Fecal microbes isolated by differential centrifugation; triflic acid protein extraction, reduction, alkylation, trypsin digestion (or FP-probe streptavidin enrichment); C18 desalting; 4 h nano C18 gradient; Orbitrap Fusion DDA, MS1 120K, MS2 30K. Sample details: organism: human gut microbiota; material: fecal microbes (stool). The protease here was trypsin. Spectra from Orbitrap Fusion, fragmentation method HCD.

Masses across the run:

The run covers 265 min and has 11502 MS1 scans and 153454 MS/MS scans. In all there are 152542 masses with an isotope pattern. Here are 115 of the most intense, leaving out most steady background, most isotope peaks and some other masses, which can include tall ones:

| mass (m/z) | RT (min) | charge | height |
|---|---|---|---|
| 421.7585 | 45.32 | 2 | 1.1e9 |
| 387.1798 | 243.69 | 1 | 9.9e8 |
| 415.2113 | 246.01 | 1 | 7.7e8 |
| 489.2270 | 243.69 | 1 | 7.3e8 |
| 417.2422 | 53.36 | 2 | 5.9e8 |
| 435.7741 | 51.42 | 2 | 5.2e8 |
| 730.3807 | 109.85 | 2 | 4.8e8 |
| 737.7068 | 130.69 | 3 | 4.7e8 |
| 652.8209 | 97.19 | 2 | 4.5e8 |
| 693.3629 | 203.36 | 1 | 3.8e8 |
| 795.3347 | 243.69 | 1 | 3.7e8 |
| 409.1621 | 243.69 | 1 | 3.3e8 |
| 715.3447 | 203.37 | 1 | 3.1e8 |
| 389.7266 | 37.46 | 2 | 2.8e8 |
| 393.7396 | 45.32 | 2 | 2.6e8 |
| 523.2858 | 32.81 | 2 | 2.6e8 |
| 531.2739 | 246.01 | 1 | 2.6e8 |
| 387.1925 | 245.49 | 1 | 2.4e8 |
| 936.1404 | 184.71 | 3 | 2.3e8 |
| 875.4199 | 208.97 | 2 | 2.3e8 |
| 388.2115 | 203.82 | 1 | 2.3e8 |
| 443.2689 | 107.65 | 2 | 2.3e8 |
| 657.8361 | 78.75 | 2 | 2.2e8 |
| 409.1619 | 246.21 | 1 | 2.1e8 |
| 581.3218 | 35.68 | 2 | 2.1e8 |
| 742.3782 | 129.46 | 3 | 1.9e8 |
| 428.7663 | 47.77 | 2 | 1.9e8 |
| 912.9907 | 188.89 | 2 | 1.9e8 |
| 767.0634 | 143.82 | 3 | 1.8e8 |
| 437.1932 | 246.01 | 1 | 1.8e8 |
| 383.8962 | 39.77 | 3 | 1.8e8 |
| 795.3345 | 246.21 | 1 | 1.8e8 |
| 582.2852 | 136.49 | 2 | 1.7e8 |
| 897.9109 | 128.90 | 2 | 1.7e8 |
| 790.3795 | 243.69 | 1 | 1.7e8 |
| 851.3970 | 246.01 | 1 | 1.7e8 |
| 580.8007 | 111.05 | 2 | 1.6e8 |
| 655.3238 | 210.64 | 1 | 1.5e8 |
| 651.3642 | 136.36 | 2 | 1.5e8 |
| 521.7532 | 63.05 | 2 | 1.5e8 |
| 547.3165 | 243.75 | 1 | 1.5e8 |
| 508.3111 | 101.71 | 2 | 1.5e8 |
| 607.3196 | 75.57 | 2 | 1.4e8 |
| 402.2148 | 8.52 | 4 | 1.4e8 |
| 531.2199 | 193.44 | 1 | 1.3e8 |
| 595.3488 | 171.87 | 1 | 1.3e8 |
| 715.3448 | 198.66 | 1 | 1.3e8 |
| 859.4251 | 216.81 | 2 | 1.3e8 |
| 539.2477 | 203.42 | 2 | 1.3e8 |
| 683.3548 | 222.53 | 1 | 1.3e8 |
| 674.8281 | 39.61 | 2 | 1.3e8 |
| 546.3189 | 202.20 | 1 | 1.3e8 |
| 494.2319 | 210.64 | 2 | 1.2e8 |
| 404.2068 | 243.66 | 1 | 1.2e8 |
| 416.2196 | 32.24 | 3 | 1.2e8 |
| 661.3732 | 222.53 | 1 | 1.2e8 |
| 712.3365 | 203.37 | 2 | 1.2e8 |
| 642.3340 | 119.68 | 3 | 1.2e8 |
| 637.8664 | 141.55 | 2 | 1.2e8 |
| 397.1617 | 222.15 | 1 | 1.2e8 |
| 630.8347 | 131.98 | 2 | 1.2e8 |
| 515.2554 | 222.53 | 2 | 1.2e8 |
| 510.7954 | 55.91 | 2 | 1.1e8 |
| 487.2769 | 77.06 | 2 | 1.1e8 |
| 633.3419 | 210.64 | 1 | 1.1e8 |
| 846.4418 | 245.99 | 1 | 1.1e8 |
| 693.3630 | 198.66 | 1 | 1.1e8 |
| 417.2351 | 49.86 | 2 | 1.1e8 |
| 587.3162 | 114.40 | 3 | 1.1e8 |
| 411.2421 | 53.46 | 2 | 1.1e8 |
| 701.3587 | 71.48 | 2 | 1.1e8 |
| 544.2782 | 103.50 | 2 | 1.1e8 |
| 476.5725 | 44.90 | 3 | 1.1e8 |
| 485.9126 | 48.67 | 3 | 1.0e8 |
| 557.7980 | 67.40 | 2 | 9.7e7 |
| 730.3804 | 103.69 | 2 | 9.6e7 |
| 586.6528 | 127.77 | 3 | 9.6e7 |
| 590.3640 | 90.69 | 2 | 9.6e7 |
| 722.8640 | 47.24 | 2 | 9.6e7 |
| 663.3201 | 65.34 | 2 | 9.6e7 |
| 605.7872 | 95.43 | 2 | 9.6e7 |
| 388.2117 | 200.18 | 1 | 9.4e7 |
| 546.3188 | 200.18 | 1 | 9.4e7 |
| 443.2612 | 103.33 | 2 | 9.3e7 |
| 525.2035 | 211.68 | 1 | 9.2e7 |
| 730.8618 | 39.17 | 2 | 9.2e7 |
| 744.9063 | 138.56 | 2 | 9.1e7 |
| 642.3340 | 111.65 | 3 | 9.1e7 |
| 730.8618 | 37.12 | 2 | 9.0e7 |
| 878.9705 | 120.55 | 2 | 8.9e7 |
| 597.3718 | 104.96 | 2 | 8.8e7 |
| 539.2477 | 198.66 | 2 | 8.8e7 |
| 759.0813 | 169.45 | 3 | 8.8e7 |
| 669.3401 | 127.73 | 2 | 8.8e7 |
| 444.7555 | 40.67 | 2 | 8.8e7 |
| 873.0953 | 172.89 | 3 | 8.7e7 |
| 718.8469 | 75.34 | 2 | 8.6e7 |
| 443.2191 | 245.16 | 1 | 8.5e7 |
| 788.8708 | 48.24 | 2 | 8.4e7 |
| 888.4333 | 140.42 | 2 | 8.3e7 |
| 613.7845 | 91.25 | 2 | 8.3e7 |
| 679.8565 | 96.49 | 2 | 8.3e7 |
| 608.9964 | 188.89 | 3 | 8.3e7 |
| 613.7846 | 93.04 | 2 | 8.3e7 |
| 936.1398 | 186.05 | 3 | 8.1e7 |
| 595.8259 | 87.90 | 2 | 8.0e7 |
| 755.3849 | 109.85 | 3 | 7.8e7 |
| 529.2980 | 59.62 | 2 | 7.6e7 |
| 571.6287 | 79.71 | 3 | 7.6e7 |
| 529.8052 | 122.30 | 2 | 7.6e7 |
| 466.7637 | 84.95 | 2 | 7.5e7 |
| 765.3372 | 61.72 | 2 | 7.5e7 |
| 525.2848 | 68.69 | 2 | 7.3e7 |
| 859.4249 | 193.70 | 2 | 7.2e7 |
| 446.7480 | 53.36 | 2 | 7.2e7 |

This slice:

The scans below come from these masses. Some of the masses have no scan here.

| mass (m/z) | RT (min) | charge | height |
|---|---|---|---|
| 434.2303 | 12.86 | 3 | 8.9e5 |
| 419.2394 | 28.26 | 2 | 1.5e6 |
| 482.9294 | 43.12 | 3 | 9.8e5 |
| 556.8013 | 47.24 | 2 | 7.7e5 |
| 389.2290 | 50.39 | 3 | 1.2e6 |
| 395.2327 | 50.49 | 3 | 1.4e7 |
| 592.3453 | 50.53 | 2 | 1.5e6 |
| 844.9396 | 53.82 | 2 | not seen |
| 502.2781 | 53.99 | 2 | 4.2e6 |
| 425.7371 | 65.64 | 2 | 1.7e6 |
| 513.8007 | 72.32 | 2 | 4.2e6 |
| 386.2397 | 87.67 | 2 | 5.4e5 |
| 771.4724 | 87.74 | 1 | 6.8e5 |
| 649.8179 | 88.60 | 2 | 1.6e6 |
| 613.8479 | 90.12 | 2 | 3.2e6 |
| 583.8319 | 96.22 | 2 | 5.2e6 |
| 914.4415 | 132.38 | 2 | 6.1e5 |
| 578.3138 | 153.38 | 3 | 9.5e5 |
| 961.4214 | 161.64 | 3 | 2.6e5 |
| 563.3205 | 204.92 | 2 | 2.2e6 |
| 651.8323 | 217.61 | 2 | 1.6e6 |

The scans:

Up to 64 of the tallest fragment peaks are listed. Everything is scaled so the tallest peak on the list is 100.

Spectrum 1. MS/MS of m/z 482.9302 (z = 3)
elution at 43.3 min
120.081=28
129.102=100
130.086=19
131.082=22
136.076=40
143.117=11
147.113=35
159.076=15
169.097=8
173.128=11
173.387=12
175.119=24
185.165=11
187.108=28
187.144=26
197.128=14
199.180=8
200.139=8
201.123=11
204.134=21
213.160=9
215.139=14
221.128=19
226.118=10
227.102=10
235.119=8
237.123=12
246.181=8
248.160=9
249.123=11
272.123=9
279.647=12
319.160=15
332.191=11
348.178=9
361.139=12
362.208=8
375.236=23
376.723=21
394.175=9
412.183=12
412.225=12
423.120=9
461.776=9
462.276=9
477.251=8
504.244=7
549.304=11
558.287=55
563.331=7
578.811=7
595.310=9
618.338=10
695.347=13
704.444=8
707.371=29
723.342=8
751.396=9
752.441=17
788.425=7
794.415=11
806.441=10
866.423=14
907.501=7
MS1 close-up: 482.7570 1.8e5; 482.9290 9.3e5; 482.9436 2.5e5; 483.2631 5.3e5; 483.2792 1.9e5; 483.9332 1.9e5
Peptide: no peptide assigned

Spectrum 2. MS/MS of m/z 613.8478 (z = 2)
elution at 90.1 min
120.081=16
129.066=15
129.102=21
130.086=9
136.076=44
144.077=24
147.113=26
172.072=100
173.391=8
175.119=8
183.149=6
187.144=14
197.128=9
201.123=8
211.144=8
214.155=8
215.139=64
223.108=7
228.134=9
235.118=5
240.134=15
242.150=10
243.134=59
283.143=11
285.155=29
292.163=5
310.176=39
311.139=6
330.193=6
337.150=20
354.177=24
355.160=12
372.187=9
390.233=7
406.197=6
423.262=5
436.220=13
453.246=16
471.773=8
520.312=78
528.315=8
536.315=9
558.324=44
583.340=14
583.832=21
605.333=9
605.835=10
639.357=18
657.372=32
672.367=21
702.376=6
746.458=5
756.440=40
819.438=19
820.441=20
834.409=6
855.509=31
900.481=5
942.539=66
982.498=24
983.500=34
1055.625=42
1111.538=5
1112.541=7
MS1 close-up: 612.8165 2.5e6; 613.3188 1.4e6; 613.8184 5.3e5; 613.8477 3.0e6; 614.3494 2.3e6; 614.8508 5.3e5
Peptide: [+43.0058]-QLSVVHPIYK
Confidence: very likely
Interpreted peaks: y(1)-18 129.10; y(1)-17 130.09; Imm-Y 136.08; a(1) 144.08; y(1) 147.11; b(1) 172.07; PI-28 internal 183.15; LS internal 201.12; PI internal 211.14; HP internal 235.12; b(2) 285.16; y(2)-18 292.16; y(2) 310.18; b(3)-18 354.18; b(3)-17 355.16; b(3) 372.19; y(3) 423.26; b(4)-18 453.25; y(8)^2 471.77; y(4) 520.31; y(9)^2 528.32; precursor-17^2 605.33; precursor-17^2 iso1 605.84; y(5) 657.37; y(6) 756.44; y(7) 855.51; y(8) 942.54; y(9) 1055.63

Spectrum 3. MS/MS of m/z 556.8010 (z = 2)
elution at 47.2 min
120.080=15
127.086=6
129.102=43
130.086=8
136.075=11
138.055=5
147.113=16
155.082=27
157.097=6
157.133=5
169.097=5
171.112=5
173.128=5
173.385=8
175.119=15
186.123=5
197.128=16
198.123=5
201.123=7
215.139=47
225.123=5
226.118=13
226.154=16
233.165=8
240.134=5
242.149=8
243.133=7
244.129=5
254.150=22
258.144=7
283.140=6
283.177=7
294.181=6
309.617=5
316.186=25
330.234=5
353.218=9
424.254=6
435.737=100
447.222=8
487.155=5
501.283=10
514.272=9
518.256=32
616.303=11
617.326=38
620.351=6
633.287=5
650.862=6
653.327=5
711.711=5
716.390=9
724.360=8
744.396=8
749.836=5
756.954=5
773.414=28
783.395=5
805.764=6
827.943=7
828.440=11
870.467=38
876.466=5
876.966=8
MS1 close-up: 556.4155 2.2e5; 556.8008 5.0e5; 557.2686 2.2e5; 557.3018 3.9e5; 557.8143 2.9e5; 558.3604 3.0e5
Peptide: ELPGVVAANDK
Confidence: near certain
Interpreted peaks: PG-28 internal 127.09; y(1)-18 129.10; y(1)-17 130.09; y(1) 147.11; PG internal 155.08; GV internal 157.10; VA internal 171.11; a(2) 215.14; b(2)-18 225.12; VAA internal 242.15; b(2) 243.13; y(2)-18 244.13; PGV internal 254.15; PGVV internal 353.22; PGVVA internal 424.25; y(9)^2 435.74; y(4) 447.22; y(5) 518.26; y(6) 617.33; y(7) 716.39; y(8) 773.41; y(9) 870.47

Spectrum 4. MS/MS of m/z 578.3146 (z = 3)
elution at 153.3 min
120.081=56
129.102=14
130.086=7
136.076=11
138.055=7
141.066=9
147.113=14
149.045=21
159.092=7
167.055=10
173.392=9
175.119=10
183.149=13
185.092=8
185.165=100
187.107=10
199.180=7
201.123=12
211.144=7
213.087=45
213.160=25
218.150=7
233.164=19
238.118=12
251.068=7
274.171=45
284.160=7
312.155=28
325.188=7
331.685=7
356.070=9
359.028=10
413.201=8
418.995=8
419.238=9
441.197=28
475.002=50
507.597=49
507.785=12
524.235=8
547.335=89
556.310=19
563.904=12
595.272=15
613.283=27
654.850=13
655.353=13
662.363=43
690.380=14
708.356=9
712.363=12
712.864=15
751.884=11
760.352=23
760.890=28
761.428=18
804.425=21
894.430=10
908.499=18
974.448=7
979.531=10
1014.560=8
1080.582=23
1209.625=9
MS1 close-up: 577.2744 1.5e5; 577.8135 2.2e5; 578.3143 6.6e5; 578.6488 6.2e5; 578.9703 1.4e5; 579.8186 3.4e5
Peptide: LVPDVETAFVDPFRK
Confidence: near certain
Interpreted peaks: Imm-F 120.08; y(1)-18 129.10; y(1)-17 130.09; y(1) 147.11; PD-28 internal 185.09; a(2) 185.17; PD internal 213.09; b(2) 213.16; y(4)^2 274.17; VPD internal 312.16; y(5)^2 331.69; PDVE internal 441.20; y(13)^3 507.60; y(4) 547.34; PDVETA internal 613.28; y(11)^2 654.85; y(11)^2 iso1 655.35; y(5) 662.36; y(12)^2 712.36; y(12)^2 iso1 712.86; y(13)-18^2 751.88; y(13)^2 760.89; y(6) 761.43; y(7) 908.50; y(8) 979.53; y(9) 1080.58; y(10) 1209.63

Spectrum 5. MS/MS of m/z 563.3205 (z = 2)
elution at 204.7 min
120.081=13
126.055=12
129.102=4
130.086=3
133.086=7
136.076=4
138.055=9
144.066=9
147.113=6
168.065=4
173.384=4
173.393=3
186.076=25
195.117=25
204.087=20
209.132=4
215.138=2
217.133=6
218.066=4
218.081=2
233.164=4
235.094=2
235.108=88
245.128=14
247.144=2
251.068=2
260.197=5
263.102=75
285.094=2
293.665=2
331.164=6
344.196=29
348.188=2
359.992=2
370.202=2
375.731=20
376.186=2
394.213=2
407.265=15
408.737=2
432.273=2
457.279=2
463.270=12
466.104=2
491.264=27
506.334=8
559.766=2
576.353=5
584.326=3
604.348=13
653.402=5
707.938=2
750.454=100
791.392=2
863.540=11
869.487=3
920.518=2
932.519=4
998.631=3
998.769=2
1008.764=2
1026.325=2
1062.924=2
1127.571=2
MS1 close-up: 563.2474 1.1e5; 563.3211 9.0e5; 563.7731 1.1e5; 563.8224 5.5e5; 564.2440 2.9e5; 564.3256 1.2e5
Peptide: DFIPFVFIK
Confidence: toss-up
Other possibilities: DFLPFVFIK (toss-up)
Interpreted peaks, taking the likeliest candidate: Imm-F 120.08; y(1)-18 129.10; y(1)-17 130.09; y(1) 147.11; PF-28 internal 217.13; a(2) 235.11; PF internal 245.13; FV internal 247.14; y(2) 260.20; b(2) 263.10; PFV internal 344.20; a(3) 348.19; y(6)^2 375.73; b(3) 376.19; FVF internal 394.21; y(3) 407.27; y(7)^2 432.27; IPFV internal 457.28; PFVF internal 491.26; y(4) 506.33; PFVFI internal 604.35; y(5) 653.40; y(6) 750.45; y(7) 863.54

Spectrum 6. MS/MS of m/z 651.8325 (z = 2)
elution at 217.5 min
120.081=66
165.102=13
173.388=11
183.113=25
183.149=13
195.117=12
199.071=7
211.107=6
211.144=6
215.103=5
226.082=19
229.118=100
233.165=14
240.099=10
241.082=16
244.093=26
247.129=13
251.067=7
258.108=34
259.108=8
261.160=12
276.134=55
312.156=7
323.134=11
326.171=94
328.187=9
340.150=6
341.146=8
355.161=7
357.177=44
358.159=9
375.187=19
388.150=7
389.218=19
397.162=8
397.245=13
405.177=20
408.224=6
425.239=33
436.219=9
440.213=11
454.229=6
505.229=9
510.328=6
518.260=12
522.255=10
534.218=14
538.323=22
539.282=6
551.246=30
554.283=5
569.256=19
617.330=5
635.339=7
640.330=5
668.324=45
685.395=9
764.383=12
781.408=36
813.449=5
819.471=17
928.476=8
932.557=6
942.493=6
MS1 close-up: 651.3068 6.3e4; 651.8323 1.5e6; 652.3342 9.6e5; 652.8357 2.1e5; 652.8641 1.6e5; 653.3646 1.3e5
Peptide: ENPLDVLFQEV
Confidence: near certain
Interpreted peaks: Imm-F 120.08; PL-28 internal 183.15; PL internal 211.14; DV internal 215.10; b(2)-18 226.08; y(2)-18 229.12; LF-28 internal 233.17; QE-18 internal 240.10; b(2) 244.09; y(2) 247.13; QE internal 258.11; LF internal 261.16; FQ internal 276.13; b(3)-18 323.13; PLD internal 326.17; LDV internal 328.19; b(3) 341.15; y(3)-18 357.18; y(3)-17 358.16; y(3) 375.19; LFQ internal 389.22; FQE internal 405.18; PLDV internal 425.24; b(4)-18 436.22; NPLD internal 440.21; b(4) 454.23; y(4)-17 505.23; LFQE internal 518.26; y(4) 522.26; PLDVL internal 538.32; b(5)-18 551.25; b(5) 569.26; y(5)-18 617.33; y(5) 635.34; a(6) 640.33; b(6) 668.32; PLDVLF internal 685.40; b(7)-17 764.38; b(7) 781.41; b(8) 928.48

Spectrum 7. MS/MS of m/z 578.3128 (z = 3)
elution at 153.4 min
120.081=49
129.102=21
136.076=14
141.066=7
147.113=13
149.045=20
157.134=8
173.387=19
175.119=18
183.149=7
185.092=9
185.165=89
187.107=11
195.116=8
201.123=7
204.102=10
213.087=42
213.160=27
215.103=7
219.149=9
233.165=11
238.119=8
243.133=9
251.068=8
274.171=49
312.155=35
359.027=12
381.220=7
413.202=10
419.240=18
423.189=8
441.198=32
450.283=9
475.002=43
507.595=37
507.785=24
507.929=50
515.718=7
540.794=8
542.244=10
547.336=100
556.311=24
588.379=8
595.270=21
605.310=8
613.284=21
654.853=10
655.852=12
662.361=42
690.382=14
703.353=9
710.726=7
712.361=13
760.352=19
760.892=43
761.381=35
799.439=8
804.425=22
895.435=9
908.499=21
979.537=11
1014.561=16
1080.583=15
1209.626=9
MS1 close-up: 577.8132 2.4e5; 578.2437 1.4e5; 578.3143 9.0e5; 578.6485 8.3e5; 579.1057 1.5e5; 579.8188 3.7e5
Same precursor as scan 4 and at about the same time. Recurring here: that scan's y(7), y(8), y(9), y(10), y(11)^2, y(12)^2, y(13)^2 and y(13)^3.
Peptide: LVPDVETAFVDPFRK
Confidence: near certain
Interpreted peaks: Imm-F 120.08; y(1)-18 129.10; y(1) 147.11; PD-28 internal 185.09; a(2) 185.17; DV-28 internal 187.11; PD internal 213.09; b(2) 213.16; DV internal 215.10; y(4)^2 274.17; VPD internal 312.16; y(6)^2 381.22; PDVE internal 441.20; y(3) 450.28; y(13)^3 507.60; y(13)^3 iso1 507.93; y(9)^2 540.79; PDVET internal 542.24; y(4) 547.34; PDVETA internal 613.28; y(11)^2 654.85; y(5) 662.36; y(12)-18^2 703.35; y(12)^2 712.36; y(13)^2 760.89; y(7) 908.50; y(8) 979.54; y(9) 1080.58; y(10) 1209.63

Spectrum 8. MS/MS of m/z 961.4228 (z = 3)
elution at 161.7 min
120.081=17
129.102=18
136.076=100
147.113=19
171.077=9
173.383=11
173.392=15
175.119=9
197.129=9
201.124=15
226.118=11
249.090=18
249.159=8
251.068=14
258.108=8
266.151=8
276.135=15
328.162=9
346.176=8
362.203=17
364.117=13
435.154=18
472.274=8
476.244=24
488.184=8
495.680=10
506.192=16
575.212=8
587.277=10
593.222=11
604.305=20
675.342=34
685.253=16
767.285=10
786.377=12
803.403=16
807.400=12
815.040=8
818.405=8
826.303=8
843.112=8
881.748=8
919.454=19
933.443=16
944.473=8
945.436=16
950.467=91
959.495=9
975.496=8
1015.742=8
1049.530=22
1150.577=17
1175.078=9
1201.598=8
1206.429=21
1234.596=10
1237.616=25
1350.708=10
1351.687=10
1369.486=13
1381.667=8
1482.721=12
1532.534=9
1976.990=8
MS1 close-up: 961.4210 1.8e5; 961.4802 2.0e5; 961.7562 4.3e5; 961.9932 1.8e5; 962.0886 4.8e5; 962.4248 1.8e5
Peptide: M[+15.9949]TDAASSYM[+15.9949]TDYYLSTVFQAQNSQK
Confidence: near certain
Interpreted peaks: Imm-F 120.08; y(1)-18 129.10; Imm-Y 136.08; y(1) 147.11; LS internal 201.12; b(2) 249.09; DAA internal 258.11; FQ internal 276.14; QAQ internal 328.16; y(3) 362.20; b(3) 364.12; b(4) 435.15; y(4) 476.24; b(5)-18 488.18; b(5) 506.19; b(6)-18 575.21; y(5)-17 587.28; b(6) 593.22; y(5) 604.31; y(6) 675.34; y(7)-17 786.38; y(7) 803.40; y(8)-17 933.44; y(8) 950.47; y(9) 1049.53; y(10) 1150.58; b(11) 1206.43; y(11) 1237.62; y(12) 1350.71; b(12) 1369.49

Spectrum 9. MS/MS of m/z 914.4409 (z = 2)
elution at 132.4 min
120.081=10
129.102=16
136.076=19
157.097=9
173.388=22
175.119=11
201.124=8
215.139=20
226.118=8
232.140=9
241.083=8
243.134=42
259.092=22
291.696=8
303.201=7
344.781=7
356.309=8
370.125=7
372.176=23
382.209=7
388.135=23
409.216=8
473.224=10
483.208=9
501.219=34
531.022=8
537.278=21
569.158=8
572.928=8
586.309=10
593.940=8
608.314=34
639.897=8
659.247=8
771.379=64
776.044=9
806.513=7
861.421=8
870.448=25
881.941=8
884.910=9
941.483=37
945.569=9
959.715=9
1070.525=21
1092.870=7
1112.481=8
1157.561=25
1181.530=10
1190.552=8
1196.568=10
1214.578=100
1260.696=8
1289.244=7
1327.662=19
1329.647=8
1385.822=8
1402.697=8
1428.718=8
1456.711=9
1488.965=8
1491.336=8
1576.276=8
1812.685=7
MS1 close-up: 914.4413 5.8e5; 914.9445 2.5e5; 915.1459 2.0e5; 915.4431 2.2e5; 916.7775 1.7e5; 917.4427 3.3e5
Peptide: IEEELGSEAVYAGASFR
Confidence: near certain
Interpreted peaks: Imm-F 120.08; Imm-Y 136.08; y(1) 175.12; a(2) 215.14; EE-18 internal 241.08; b(2) 243.13; EE internal 259.09; EEE-18 internal 370.13; b(3) 372.18; EEE internal 388.14; y(3) 409.22; a(4) 473.22; b(4)-18 483.21; b(4) 501.22; y(5) 537.28; y(6) 608.31; y(7) 771.38; y(8) 870.45; y(9) 941.48; y(10) 1070.53; y(11) 1157.56; y(12)-18 1196.57; y(12) 1214.58; y(13) 1327.66; y(14) 1456.71

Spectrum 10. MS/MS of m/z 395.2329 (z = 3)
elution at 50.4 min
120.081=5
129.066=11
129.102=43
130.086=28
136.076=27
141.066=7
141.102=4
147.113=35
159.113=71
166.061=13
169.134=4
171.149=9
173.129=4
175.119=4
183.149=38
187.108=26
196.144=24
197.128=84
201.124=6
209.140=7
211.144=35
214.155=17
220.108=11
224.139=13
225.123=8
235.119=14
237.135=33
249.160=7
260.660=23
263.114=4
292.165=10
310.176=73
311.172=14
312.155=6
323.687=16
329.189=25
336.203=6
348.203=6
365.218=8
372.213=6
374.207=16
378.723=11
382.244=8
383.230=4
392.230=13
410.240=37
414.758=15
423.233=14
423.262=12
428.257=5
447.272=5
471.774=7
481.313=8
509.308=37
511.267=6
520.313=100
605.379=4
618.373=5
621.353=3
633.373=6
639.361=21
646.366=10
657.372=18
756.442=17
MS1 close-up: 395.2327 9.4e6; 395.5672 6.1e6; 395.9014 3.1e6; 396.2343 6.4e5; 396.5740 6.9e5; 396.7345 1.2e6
Against scan 2, the neutral mass is about 43.00 Da lighter. The peaks in common include scan 2's y(1), y(2), y(3), y(4), y(5), y(6) and y(8)^2.
Peptide: QLSVVHPIYK
Confidence: near certain
Interpreted peaks: y(1)-18 129.10; y(1)-17 130.09; Imm-Y 136.08; y(1) 147.11; SV-28 internal 159.11; LS-28 internal 173.13; PI-28 internal 183.15; SV internal 187.11; LS internal 201.12; VH-28 internal 209.14; PI internal 211.14; a(2) 214.16; b(2)-18 224.14; b(2)-17 225.12; HP internal 235.12; VH internal 237.14; y(4)^2 260.66; y(2)-18 292.17; y(2) 310.18; b(3)-18 311.17; b(3)-17 312.16; b(6)-18^2 323.69; y(5)^2 329.19; VVH internal 336.20; HPI internal 348.20; b(7)-18^2 372.21; PIY internal 374.21; y(6)^2 378.72; b(4)-18 410.24; SVVH internal 423.23; y(3) 423.26; VHPI internal 447.27; y(8)^2 471.77; b(5)-18 509.31; HPIY internal 511.27; y(4) 520.31; b(6)-18 646.37; y(5) 657.37; y(6) 756.44

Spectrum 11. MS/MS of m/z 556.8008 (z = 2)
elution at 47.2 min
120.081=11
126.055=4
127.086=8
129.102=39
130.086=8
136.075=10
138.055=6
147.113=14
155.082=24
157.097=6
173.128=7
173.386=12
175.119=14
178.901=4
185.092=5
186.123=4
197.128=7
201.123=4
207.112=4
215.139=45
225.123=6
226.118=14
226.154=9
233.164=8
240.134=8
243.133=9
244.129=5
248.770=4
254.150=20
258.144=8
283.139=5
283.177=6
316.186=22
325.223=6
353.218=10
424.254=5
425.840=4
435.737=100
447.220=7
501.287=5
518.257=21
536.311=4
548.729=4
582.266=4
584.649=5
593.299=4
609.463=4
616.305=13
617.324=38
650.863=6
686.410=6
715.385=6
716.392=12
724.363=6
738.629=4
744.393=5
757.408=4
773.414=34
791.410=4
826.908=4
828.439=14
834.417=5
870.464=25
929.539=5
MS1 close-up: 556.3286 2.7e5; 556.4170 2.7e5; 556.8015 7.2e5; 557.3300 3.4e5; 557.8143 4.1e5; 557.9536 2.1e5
The same precursor as scan 3 and at about the same time. The peaks in common include scan 3's y(1), y(4), y(5), y(6), y(7), y(8), y(9) and y(9)^2.
Peptide: ELPGVVAANDK
Confidence: near certain
Interpreted peaks: PG-28 internal 127.09; y(1)-18 129.10; y(1)-17 130.09; y(1) 147.11; PG internal 155.08; GV internal 157.10; a(2) 215.14; b(2)-18 225.12; b(2) 243.13; y(2)-18 244.13; PGV internal 254.15; PGVV internal 353.22; PGVVA internal 424.25; y(9)^2 435.74; y(4) 447.22; y(5) 518.26; y(6) 617.32; y(7) 716.39; y(8) 773.41; y(9) 870.46

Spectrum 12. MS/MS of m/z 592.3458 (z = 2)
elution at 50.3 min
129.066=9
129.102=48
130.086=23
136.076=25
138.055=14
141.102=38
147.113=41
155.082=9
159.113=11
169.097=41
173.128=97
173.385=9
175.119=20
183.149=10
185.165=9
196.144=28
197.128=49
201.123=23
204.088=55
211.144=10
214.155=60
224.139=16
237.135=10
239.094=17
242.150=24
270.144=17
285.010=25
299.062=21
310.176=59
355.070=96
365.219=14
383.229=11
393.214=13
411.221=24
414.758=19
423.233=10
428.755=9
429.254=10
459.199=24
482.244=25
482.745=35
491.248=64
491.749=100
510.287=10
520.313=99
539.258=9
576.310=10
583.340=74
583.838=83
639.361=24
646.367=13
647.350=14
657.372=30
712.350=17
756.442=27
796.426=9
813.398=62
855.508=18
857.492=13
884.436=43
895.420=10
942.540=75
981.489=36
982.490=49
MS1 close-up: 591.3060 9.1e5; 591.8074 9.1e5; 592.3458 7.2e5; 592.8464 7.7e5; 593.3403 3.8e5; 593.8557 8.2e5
Same neutral mass as scan 10, at another charge and at about the same time. Shared peaks include scan 10's y(1), y(2), y(4), y(5) and y(6).
Peptide: QLSVVHPIYK
Confidence: near certain
Interpreted peaks: y(1)-18 129.10; y(1)-17 130.09; Imm-Y 136.08; y(1) 147.11; a(2) 214.16; b(2)-18 224.14; b(2) 242.15; y(2) 310.18; b(4)-17 411.22; SVVH internal 423.23; b(8)-18^2 428.76; b(8)-18^2 iso1 429.25; b(5)-17 510.29; y(4) 520.31; precursor-18^2 583.34; precursor-17^2 583.84; b(6)-18 646.37; b(6)-17 647.35; y(5) 657.37; y(6) 756.44; y(7) 855.51; b(8)-17 857.49; y(8) 942.54

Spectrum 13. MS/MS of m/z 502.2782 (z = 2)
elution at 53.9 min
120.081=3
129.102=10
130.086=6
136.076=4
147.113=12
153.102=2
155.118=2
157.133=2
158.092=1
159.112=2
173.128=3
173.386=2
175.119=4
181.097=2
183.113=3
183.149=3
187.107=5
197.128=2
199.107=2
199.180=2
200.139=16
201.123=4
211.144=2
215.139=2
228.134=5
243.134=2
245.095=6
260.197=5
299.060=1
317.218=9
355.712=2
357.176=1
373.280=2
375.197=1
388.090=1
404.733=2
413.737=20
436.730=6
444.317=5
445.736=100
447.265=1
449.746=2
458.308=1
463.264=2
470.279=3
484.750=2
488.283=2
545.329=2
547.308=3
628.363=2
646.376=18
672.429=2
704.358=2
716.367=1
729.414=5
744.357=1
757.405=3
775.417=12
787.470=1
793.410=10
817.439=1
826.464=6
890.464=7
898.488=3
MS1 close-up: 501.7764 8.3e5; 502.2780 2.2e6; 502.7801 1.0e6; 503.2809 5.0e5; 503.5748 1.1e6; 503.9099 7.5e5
Peptide: IPM[+15.9949]TVEGLK
Confidence: near certain
Interpreted peaks: y(1)-18 129.10; y(1)-17 130.09; y(1) 147.11; TV-28 internal 173.13; TV-18 internal 183.11; a(2) 183.15; TV internal 201.12; b(2) 211.14; PM[+15.9949] internal 245.10; y(2) 260.20; y(3) 317.22; y(8)-64^2 413.74; y(8)-18^2 436.73; y(8)^2 445.74; precursor-64^2 470.28; y(5) 545.33; y(6)-18 628.36; y(6) 646.38; a(7) 716.37; y(7)-64 729.41; b(7) 744.36; y(7) 793.41; y(8)-64 826.46; y(8) 890.46

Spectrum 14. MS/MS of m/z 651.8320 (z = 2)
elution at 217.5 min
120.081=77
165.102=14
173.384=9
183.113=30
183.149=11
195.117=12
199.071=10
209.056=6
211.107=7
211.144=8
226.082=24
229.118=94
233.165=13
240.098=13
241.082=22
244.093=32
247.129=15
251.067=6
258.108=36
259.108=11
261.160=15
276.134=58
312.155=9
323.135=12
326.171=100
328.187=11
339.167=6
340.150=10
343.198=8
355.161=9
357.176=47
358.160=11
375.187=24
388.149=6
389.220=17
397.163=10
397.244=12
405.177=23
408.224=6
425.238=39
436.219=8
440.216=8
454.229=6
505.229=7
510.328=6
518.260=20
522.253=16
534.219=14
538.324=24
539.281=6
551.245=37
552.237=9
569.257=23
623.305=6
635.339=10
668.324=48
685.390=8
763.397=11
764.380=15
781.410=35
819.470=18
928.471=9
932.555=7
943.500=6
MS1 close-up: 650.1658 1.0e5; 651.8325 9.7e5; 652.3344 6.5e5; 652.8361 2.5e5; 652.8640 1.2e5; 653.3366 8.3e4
Same precursor as scan 6 and at about the same time. Shared peaks include scan 6's b(5), b(6), b(7), b(8), y(2), y(3), y(4) and y(5).
Peptide: ENPLDVLFQEV
Confidence: near certain
Interpreted peaks: Imm-F 120.08; PL-28 internal 183.15; PL internal 211.14; b(2)-18 226.08; y(2)-18 229.12; LF-28 internal 233.17; QE-18 internal 240.10; b(2) 244.09; y(2) 247.13; QE internal 258.11; LF internal 261.16; FQ internal 276.13; b(3)-18 323.14; PLD internal 326.17; LDV internal 328.19; y(3)-18 357.18; y(3)-17 358.16; y(3) 375.19; LFQ internal 389.22; FQE internal 405.18; PLDV internal 425.24; b(4)-18 436.22; NPLD internal 440.22; b(4) 454.23; y(4)-17 505.23; LFQE internal 518.26; y(4) 522.25; PLDVL internal 538.32; b(5)-18 551.25; b(5) 569.26; y(5) 635.34; b(6) 668.32; PLDVLF internal 685.39; b(7)-18 763.40; b(7)-17 764.38; b(7) 781.41; b(8) 928.47

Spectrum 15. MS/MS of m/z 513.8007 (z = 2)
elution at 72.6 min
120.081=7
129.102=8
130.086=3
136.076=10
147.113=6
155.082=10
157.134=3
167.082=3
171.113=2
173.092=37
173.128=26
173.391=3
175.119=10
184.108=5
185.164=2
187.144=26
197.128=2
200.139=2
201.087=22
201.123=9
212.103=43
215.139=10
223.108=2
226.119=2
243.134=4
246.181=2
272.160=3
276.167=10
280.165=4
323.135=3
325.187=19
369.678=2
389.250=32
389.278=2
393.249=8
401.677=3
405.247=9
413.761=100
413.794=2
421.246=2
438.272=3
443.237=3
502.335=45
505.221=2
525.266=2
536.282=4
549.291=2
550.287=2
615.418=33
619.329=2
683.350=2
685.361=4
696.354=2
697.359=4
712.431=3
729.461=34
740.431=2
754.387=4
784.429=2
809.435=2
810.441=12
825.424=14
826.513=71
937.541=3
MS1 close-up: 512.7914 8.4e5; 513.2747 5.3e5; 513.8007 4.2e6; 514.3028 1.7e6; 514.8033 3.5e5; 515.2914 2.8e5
Peptide: [+42.0106]-GTPNILLTR
Confidence: near certain
Interpreted peaks: a(2) 173.09; y(1) 175.12; PN-28 internal 184.11; LT-28 internal 187.14; LT-18 internal 197.13; b(2) 201.09; PN internal 212.10; LT internal 215.14; y(2) 276.17; PNI internal 325.19; y(3) 389.25; y(7)-17^2 405.25; y(7)^2 413.76; PNIL internal 438.27; y(4) 502.34; b(5) 525.27; y(5) 615.42; y(6)-17 712.43; y(6) 729.46; y(7) 826.51

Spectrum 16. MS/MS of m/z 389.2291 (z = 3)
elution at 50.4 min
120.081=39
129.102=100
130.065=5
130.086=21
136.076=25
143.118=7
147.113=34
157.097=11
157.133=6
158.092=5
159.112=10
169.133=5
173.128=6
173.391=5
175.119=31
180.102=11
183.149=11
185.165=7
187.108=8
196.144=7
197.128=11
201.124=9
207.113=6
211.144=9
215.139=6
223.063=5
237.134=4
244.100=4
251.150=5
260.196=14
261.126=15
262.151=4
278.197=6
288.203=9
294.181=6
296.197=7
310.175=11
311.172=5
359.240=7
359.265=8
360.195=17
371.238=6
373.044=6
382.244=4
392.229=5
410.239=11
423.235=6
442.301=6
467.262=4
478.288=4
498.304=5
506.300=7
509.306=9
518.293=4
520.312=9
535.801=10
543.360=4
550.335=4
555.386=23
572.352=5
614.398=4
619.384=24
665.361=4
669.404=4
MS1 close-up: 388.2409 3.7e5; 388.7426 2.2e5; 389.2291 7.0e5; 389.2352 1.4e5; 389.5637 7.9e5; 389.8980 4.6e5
Compared with scan 10, this peptide measures about 18.01 Da lighter. The peaks in common include scan 10's y(1), y(2) and y(4).
Peptide: QLS[-18.0106]VVHPIYK
Confidence: likely
Interpreted peaks: y(1)-18 129.10; y(1)-17 130.09; Imm-Y 136.08; y(1) 147.11; y(2) 310.18; b(3) 311.17; a(4) 382.24; b(4)-18 392.23; b(4) 410.24; b(5) 509.31; y(4) 520.31

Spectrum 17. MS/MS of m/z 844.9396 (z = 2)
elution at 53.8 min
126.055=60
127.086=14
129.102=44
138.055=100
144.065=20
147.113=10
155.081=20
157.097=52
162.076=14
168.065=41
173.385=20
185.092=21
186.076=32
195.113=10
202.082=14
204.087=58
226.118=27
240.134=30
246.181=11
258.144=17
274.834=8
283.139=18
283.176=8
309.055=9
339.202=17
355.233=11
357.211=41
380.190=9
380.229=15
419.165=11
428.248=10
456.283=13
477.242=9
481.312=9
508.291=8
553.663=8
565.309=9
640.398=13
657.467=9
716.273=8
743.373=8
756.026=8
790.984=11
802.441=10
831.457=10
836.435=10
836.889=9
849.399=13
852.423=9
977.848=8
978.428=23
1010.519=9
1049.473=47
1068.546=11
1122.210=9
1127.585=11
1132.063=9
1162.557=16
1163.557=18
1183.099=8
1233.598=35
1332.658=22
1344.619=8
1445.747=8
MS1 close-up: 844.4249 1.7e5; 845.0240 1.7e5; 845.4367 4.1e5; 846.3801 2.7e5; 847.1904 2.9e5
Peptide: EKVVALAESTDNADVK
Confidence: near certain
Interpreted peaks: y(1)-18 129.10; y(1) 147.11; b(2)-18 240.13; y(2) 246.18; b(2) 258.14; b(3)-18 339.20; VALA internal 355.23; b(3) 357.21; b(4) 456.28; b(6) 640.40; precursor-17^2 836.44; y(8) 849.40; y(9) 978.43; y(10) 1049.47; y(11) 1162.56; y(11) iso1 1163.56; y(12) 1233.60; y(13) 1332.66

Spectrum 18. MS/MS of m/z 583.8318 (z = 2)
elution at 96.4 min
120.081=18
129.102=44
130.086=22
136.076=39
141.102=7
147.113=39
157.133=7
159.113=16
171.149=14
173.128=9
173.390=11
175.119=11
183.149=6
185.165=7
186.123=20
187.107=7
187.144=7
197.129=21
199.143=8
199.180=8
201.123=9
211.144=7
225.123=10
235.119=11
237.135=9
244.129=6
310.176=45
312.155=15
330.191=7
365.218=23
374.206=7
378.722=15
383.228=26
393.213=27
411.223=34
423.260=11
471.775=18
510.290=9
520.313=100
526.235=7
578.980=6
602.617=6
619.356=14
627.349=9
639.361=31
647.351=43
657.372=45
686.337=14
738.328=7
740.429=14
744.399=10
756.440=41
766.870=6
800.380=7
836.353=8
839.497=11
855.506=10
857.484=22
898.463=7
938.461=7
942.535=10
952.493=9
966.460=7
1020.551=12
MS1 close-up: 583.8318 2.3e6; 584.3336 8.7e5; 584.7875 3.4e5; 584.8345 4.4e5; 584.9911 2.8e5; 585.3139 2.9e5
Against scan 10, the neutral mass is about 17.03 Da lighter. Shared peaks include scan 10's y(1), y(2), y(3), y(4), y(5), y(6), y(6)^2 and y(8)^2.
Peptide: [-17.0265]-QLSVVHPIYK
Confidence: near certain
Interpreted peaks: y(1)-18 129.10; y(1)-17 130.09; Imm-Y 136.08; y(1) 147.11; SV-28 internal 159.11; VV-28 internal 171.15; LS-28 internal 173.13; PI-28 internal 183.15; SV internal 187.11; a(2) 197.13; VV internal 199.14; LS internal 201.12; PI internal 211.14; b(2) 225.12; HP internal 235.12; VH internal 237.14; y(2) 310.18; b(3) 312.16; PIY internal 374.21; y(6)^2 378.72; a(4) 383.23; b(4)-18 393.21; b(4) 411.22; y(3) 423.26; y(8)^2 471.78; b(5) 510.29; y(4) 520.31; a(6) 619.36; b(6) 647.35; y(5) 657.37; b(7) 744.40; y(6) 756.44; y(7) 855.51; b(8) 857.48; y(8) 942.54; b(9) 1020.55

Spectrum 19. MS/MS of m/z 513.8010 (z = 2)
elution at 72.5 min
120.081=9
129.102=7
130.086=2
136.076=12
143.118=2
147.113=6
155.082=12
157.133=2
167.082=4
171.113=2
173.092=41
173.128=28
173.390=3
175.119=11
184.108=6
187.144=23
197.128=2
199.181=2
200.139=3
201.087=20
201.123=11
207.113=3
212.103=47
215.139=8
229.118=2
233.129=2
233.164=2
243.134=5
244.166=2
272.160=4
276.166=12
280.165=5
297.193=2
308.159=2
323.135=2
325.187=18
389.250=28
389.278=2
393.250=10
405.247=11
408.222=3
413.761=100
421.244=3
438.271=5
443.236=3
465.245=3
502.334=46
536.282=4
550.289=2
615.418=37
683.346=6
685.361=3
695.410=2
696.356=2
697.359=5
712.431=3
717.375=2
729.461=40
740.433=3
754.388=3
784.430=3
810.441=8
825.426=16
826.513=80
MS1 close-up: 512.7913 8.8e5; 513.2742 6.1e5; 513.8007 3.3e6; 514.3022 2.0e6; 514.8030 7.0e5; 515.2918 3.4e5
The same precursor as scan 15 and at about the same time. The peaks in common include scan 15's y(1), y(2), y(3), y(4), y(5), y(6), y(7) and y(7)^2.
Peptide: [+42.0106]-GTPNILLTR
Confidence: near certain
Interpreted peaks: a(2) 173.09; y(1) 175.12; PN-28 internal 184.11; LT-28 internal 187.14; LT-18 internal 197.13; b(2) 201.09; PN internal 212.10; LT internal 215.14; y(2) 276.17; PNI internal 325.19; y(3) 389.25; y(7)-17^2 405.25; y(7)^2 413.76; PNIL internal 438.27; y(4) 502.33; y(5) 615.42; y(6)-17 712.43; y(6) 729.46; y(7) 826.51

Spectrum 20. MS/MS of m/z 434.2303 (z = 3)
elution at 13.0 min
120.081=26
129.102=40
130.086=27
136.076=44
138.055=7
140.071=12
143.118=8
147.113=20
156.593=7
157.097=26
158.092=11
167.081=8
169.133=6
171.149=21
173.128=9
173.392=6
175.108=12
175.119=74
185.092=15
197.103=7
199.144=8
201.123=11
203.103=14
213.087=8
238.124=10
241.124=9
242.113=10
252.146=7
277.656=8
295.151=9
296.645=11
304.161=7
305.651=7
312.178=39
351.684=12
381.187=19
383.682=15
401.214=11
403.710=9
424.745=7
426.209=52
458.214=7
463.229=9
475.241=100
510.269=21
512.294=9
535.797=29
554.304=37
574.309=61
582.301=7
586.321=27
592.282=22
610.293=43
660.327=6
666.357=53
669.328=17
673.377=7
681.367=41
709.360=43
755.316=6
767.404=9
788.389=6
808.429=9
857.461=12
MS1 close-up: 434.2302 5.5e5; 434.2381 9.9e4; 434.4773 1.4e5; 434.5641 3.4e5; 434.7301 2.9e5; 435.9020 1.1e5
Peptide: ETGRPSVVYHR
Confidence: near certain
Interpreted peaks: Imm-Y 136.08; y(2)^2 156.59; PS-28 internal 157.10; y(1)-17 158.09; PS-18 internal 167.08; VV-28 internal 171.15; y(1) 175.12; PS internal 185.09; VV internal 199.14; a(2) 203.10; b(2)-18 213.09; y(3)^2 238.12; y(2)-17 295.15; b(6)-18^2 305.65; y(2) 312.18; b(4)-18 426.21; y(3)-17 458.21; y(3) 475.24; y(9)^2 535.80; y(4) 574.31; y(10)^2 586.32; b(6)-18 610.29; y(5) 673.38; b(7)-18 709.36; b(8)-18 808.43; y(7) 857.46

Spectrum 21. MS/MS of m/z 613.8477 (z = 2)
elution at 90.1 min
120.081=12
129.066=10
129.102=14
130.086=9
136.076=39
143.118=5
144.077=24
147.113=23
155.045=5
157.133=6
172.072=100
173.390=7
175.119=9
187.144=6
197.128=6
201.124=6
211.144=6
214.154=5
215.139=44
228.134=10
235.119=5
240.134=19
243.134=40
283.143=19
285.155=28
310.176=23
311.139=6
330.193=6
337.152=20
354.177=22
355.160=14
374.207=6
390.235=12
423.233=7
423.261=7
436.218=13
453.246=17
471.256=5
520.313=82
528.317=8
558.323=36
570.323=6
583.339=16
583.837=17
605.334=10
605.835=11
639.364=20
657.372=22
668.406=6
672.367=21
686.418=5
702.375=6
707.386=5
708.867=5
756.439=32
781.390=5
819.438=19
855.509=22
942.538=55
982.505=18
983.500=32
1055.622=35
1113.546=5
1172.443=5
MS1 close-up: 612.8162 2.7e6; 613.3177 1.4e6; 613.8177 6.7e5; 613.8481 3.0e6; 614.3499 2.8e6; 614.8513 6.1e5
Same precursor as scan 2 and at about the same time. The peaks in common include that scan's y(3), y(4), y(5), y(6), y(7), y(8), y(9) and y(9)^2.
Peptide: [+43.0058]-QLSVVHPIYK
Confidence: very likely
Interpreted peaks: y(1)-18 129.10; y(1)-17 130.09; Imm-Y 136.08; a(1) 144.08; y(1) 147.11; b(1) 172.07; LS internal 201.12; PI internal 211.14; HP internal 235.12; b(2) 285.16; y(2) 310.18; b(3)-18 354.18; b(3)-17 355.16; PIY internal 374.21; SVVH internal 423.23; y(3) 423.26; b(4)-18 453.25; b(4) 471.26; y(4) 520.31; y(9)^2 528.32; b(5) 570.32; precursor-17^2 605.33; precursor-17^2 iso1 605.84; y(5) 657.37; b(6) 707.39; y(6) 756.44; y(7) 855.51; y(8) 942.54; y(9) 1055.62

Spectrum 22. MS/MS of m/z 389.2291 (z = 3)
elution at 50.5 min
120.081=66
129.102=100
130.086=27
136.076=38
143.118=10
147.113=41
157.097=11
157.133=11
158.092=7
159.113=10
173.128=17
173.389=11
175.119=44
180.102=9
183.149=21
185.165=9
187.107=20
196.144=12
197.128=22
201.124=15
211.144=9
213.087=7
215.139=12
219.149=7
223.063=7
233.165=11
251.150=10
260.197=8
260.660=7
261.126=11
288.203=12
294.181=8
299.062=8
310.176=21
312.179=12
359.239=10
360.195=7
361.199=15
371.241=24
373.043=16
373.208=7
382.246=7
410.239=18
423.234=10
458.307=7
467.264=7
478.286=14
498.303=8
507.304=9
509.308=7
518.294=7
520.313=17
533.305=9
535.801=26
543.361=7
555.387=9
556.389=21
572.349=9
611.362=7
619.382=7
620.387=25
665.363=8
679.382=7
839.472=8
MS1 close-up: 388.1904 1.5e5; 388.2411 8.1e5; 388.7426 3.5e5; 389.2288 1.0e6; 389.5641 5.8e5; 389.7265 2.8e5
Compared with scan 10, this peptide measures about 18.01 Da lighter. Shared peaks include scan 10's y(1), y(2), y(4) and y(4)^2.
Peptide: QLS[-18.0106]VVHPIYK
Confidence: likely
Interpreted peaks: y(1)-18 129.10; y(1)-17 130.09; Imm-Y 136.08; y(1) 147.11; y(4)^2 260.66; y(2) 310.18; a(4) 382.25; b(4) 410.24; b(5) 509.31; y(4) 520.31; b(8)-17 839.47

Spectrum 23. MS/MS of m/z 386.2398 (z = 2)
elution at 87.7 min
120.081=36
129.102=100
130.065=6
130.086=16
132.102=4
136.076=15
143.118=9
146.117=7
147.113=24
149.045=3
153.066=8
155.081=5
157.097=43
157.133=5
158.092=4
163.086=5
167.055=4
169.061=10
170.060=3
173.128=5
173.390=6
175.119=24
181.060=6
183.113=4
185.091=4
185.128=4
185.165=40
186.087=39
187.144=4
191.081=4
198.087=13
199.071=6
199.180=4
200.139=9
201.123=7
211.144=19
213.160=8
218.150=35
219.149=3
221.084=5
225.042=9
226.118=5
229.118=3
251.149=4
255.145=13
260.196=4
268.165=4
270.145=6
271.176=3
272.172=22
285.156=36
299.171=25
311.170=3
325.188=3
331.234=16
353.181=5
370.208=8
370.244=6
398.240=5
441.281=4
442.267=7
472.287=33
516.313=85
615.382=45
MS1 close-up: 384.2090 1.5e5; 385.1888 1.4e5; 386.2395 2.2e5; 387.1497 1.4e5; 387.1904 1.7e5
Peptide: [+43.0058]-LVGQIAK
Confidence: very likely
Interpreted peaks: a(1) 129.10; y(1)-17 130.09; y(1) 147.11; b(1) 157.10; IA-28 internal 157.13; GQ-28 internal 158.09; IA internal 185.13; GQ internal 186.09; y(2)-18 200.14; y(2)-17 201.12; y(2) 218.15; VGQ internal 285.16; GQI internal 299.17; y(3) 331.23; GQIA internal 370.21; VGQI internal 398.24; y(4)-18 441.28; y(4)-17 442.27; y(5) 516.31; y(6) 615.38

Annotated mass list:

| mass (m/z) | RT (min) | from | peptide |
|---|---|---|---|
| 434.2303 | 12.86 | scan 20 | ETGRPSVVYHR |
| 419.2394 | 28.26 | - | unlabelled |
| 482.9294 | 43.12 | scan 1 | unlabelled |
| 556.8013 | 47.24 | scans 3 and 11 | ELPGVVAANDK |
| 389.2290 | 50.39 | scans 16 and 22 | QLS[-18.0106]VVHPIYK (uncertain) |
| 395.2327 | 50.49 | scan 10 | QLSVVHPIYK |
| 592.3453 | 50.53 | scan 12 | QLSVVHPIYK |
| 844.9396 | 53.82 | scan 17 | EKVVALAESTDNADVK |
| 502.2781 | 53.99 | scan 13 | IPM[+15.9949]TVEGLK |
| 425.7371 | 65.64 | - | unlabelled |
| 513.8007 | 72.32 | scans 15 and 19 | [+42.0106]-GTPNILLTR |
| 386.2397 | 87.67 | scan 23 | [+43.0058]-LVGQIAK |
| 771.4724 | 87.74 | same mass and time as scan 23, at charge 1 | [+43.0058]-LVGQIAK |
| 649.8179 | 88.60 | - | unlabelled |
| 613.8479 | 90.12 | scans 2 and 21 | [+43.0058]-QLSVVHPIYK |
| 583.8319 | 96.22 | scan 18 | [-17.0265]-QLSVVHPIYK |
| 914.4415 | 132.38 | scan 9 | IEEELGSEAVYAGASFR |
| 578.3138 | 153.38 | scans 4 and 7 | LVPDVETAFVDPFRK |
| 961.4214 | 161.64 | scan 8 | M[+15.9949]TDAASSYM[+15.9949]TDYYLSTVFQAQNSQK |
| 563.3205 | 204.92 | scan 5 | DFIPFVFIK (I or L uncertain) |
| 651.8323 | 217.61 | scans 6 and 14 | ENPLDVLFQEV |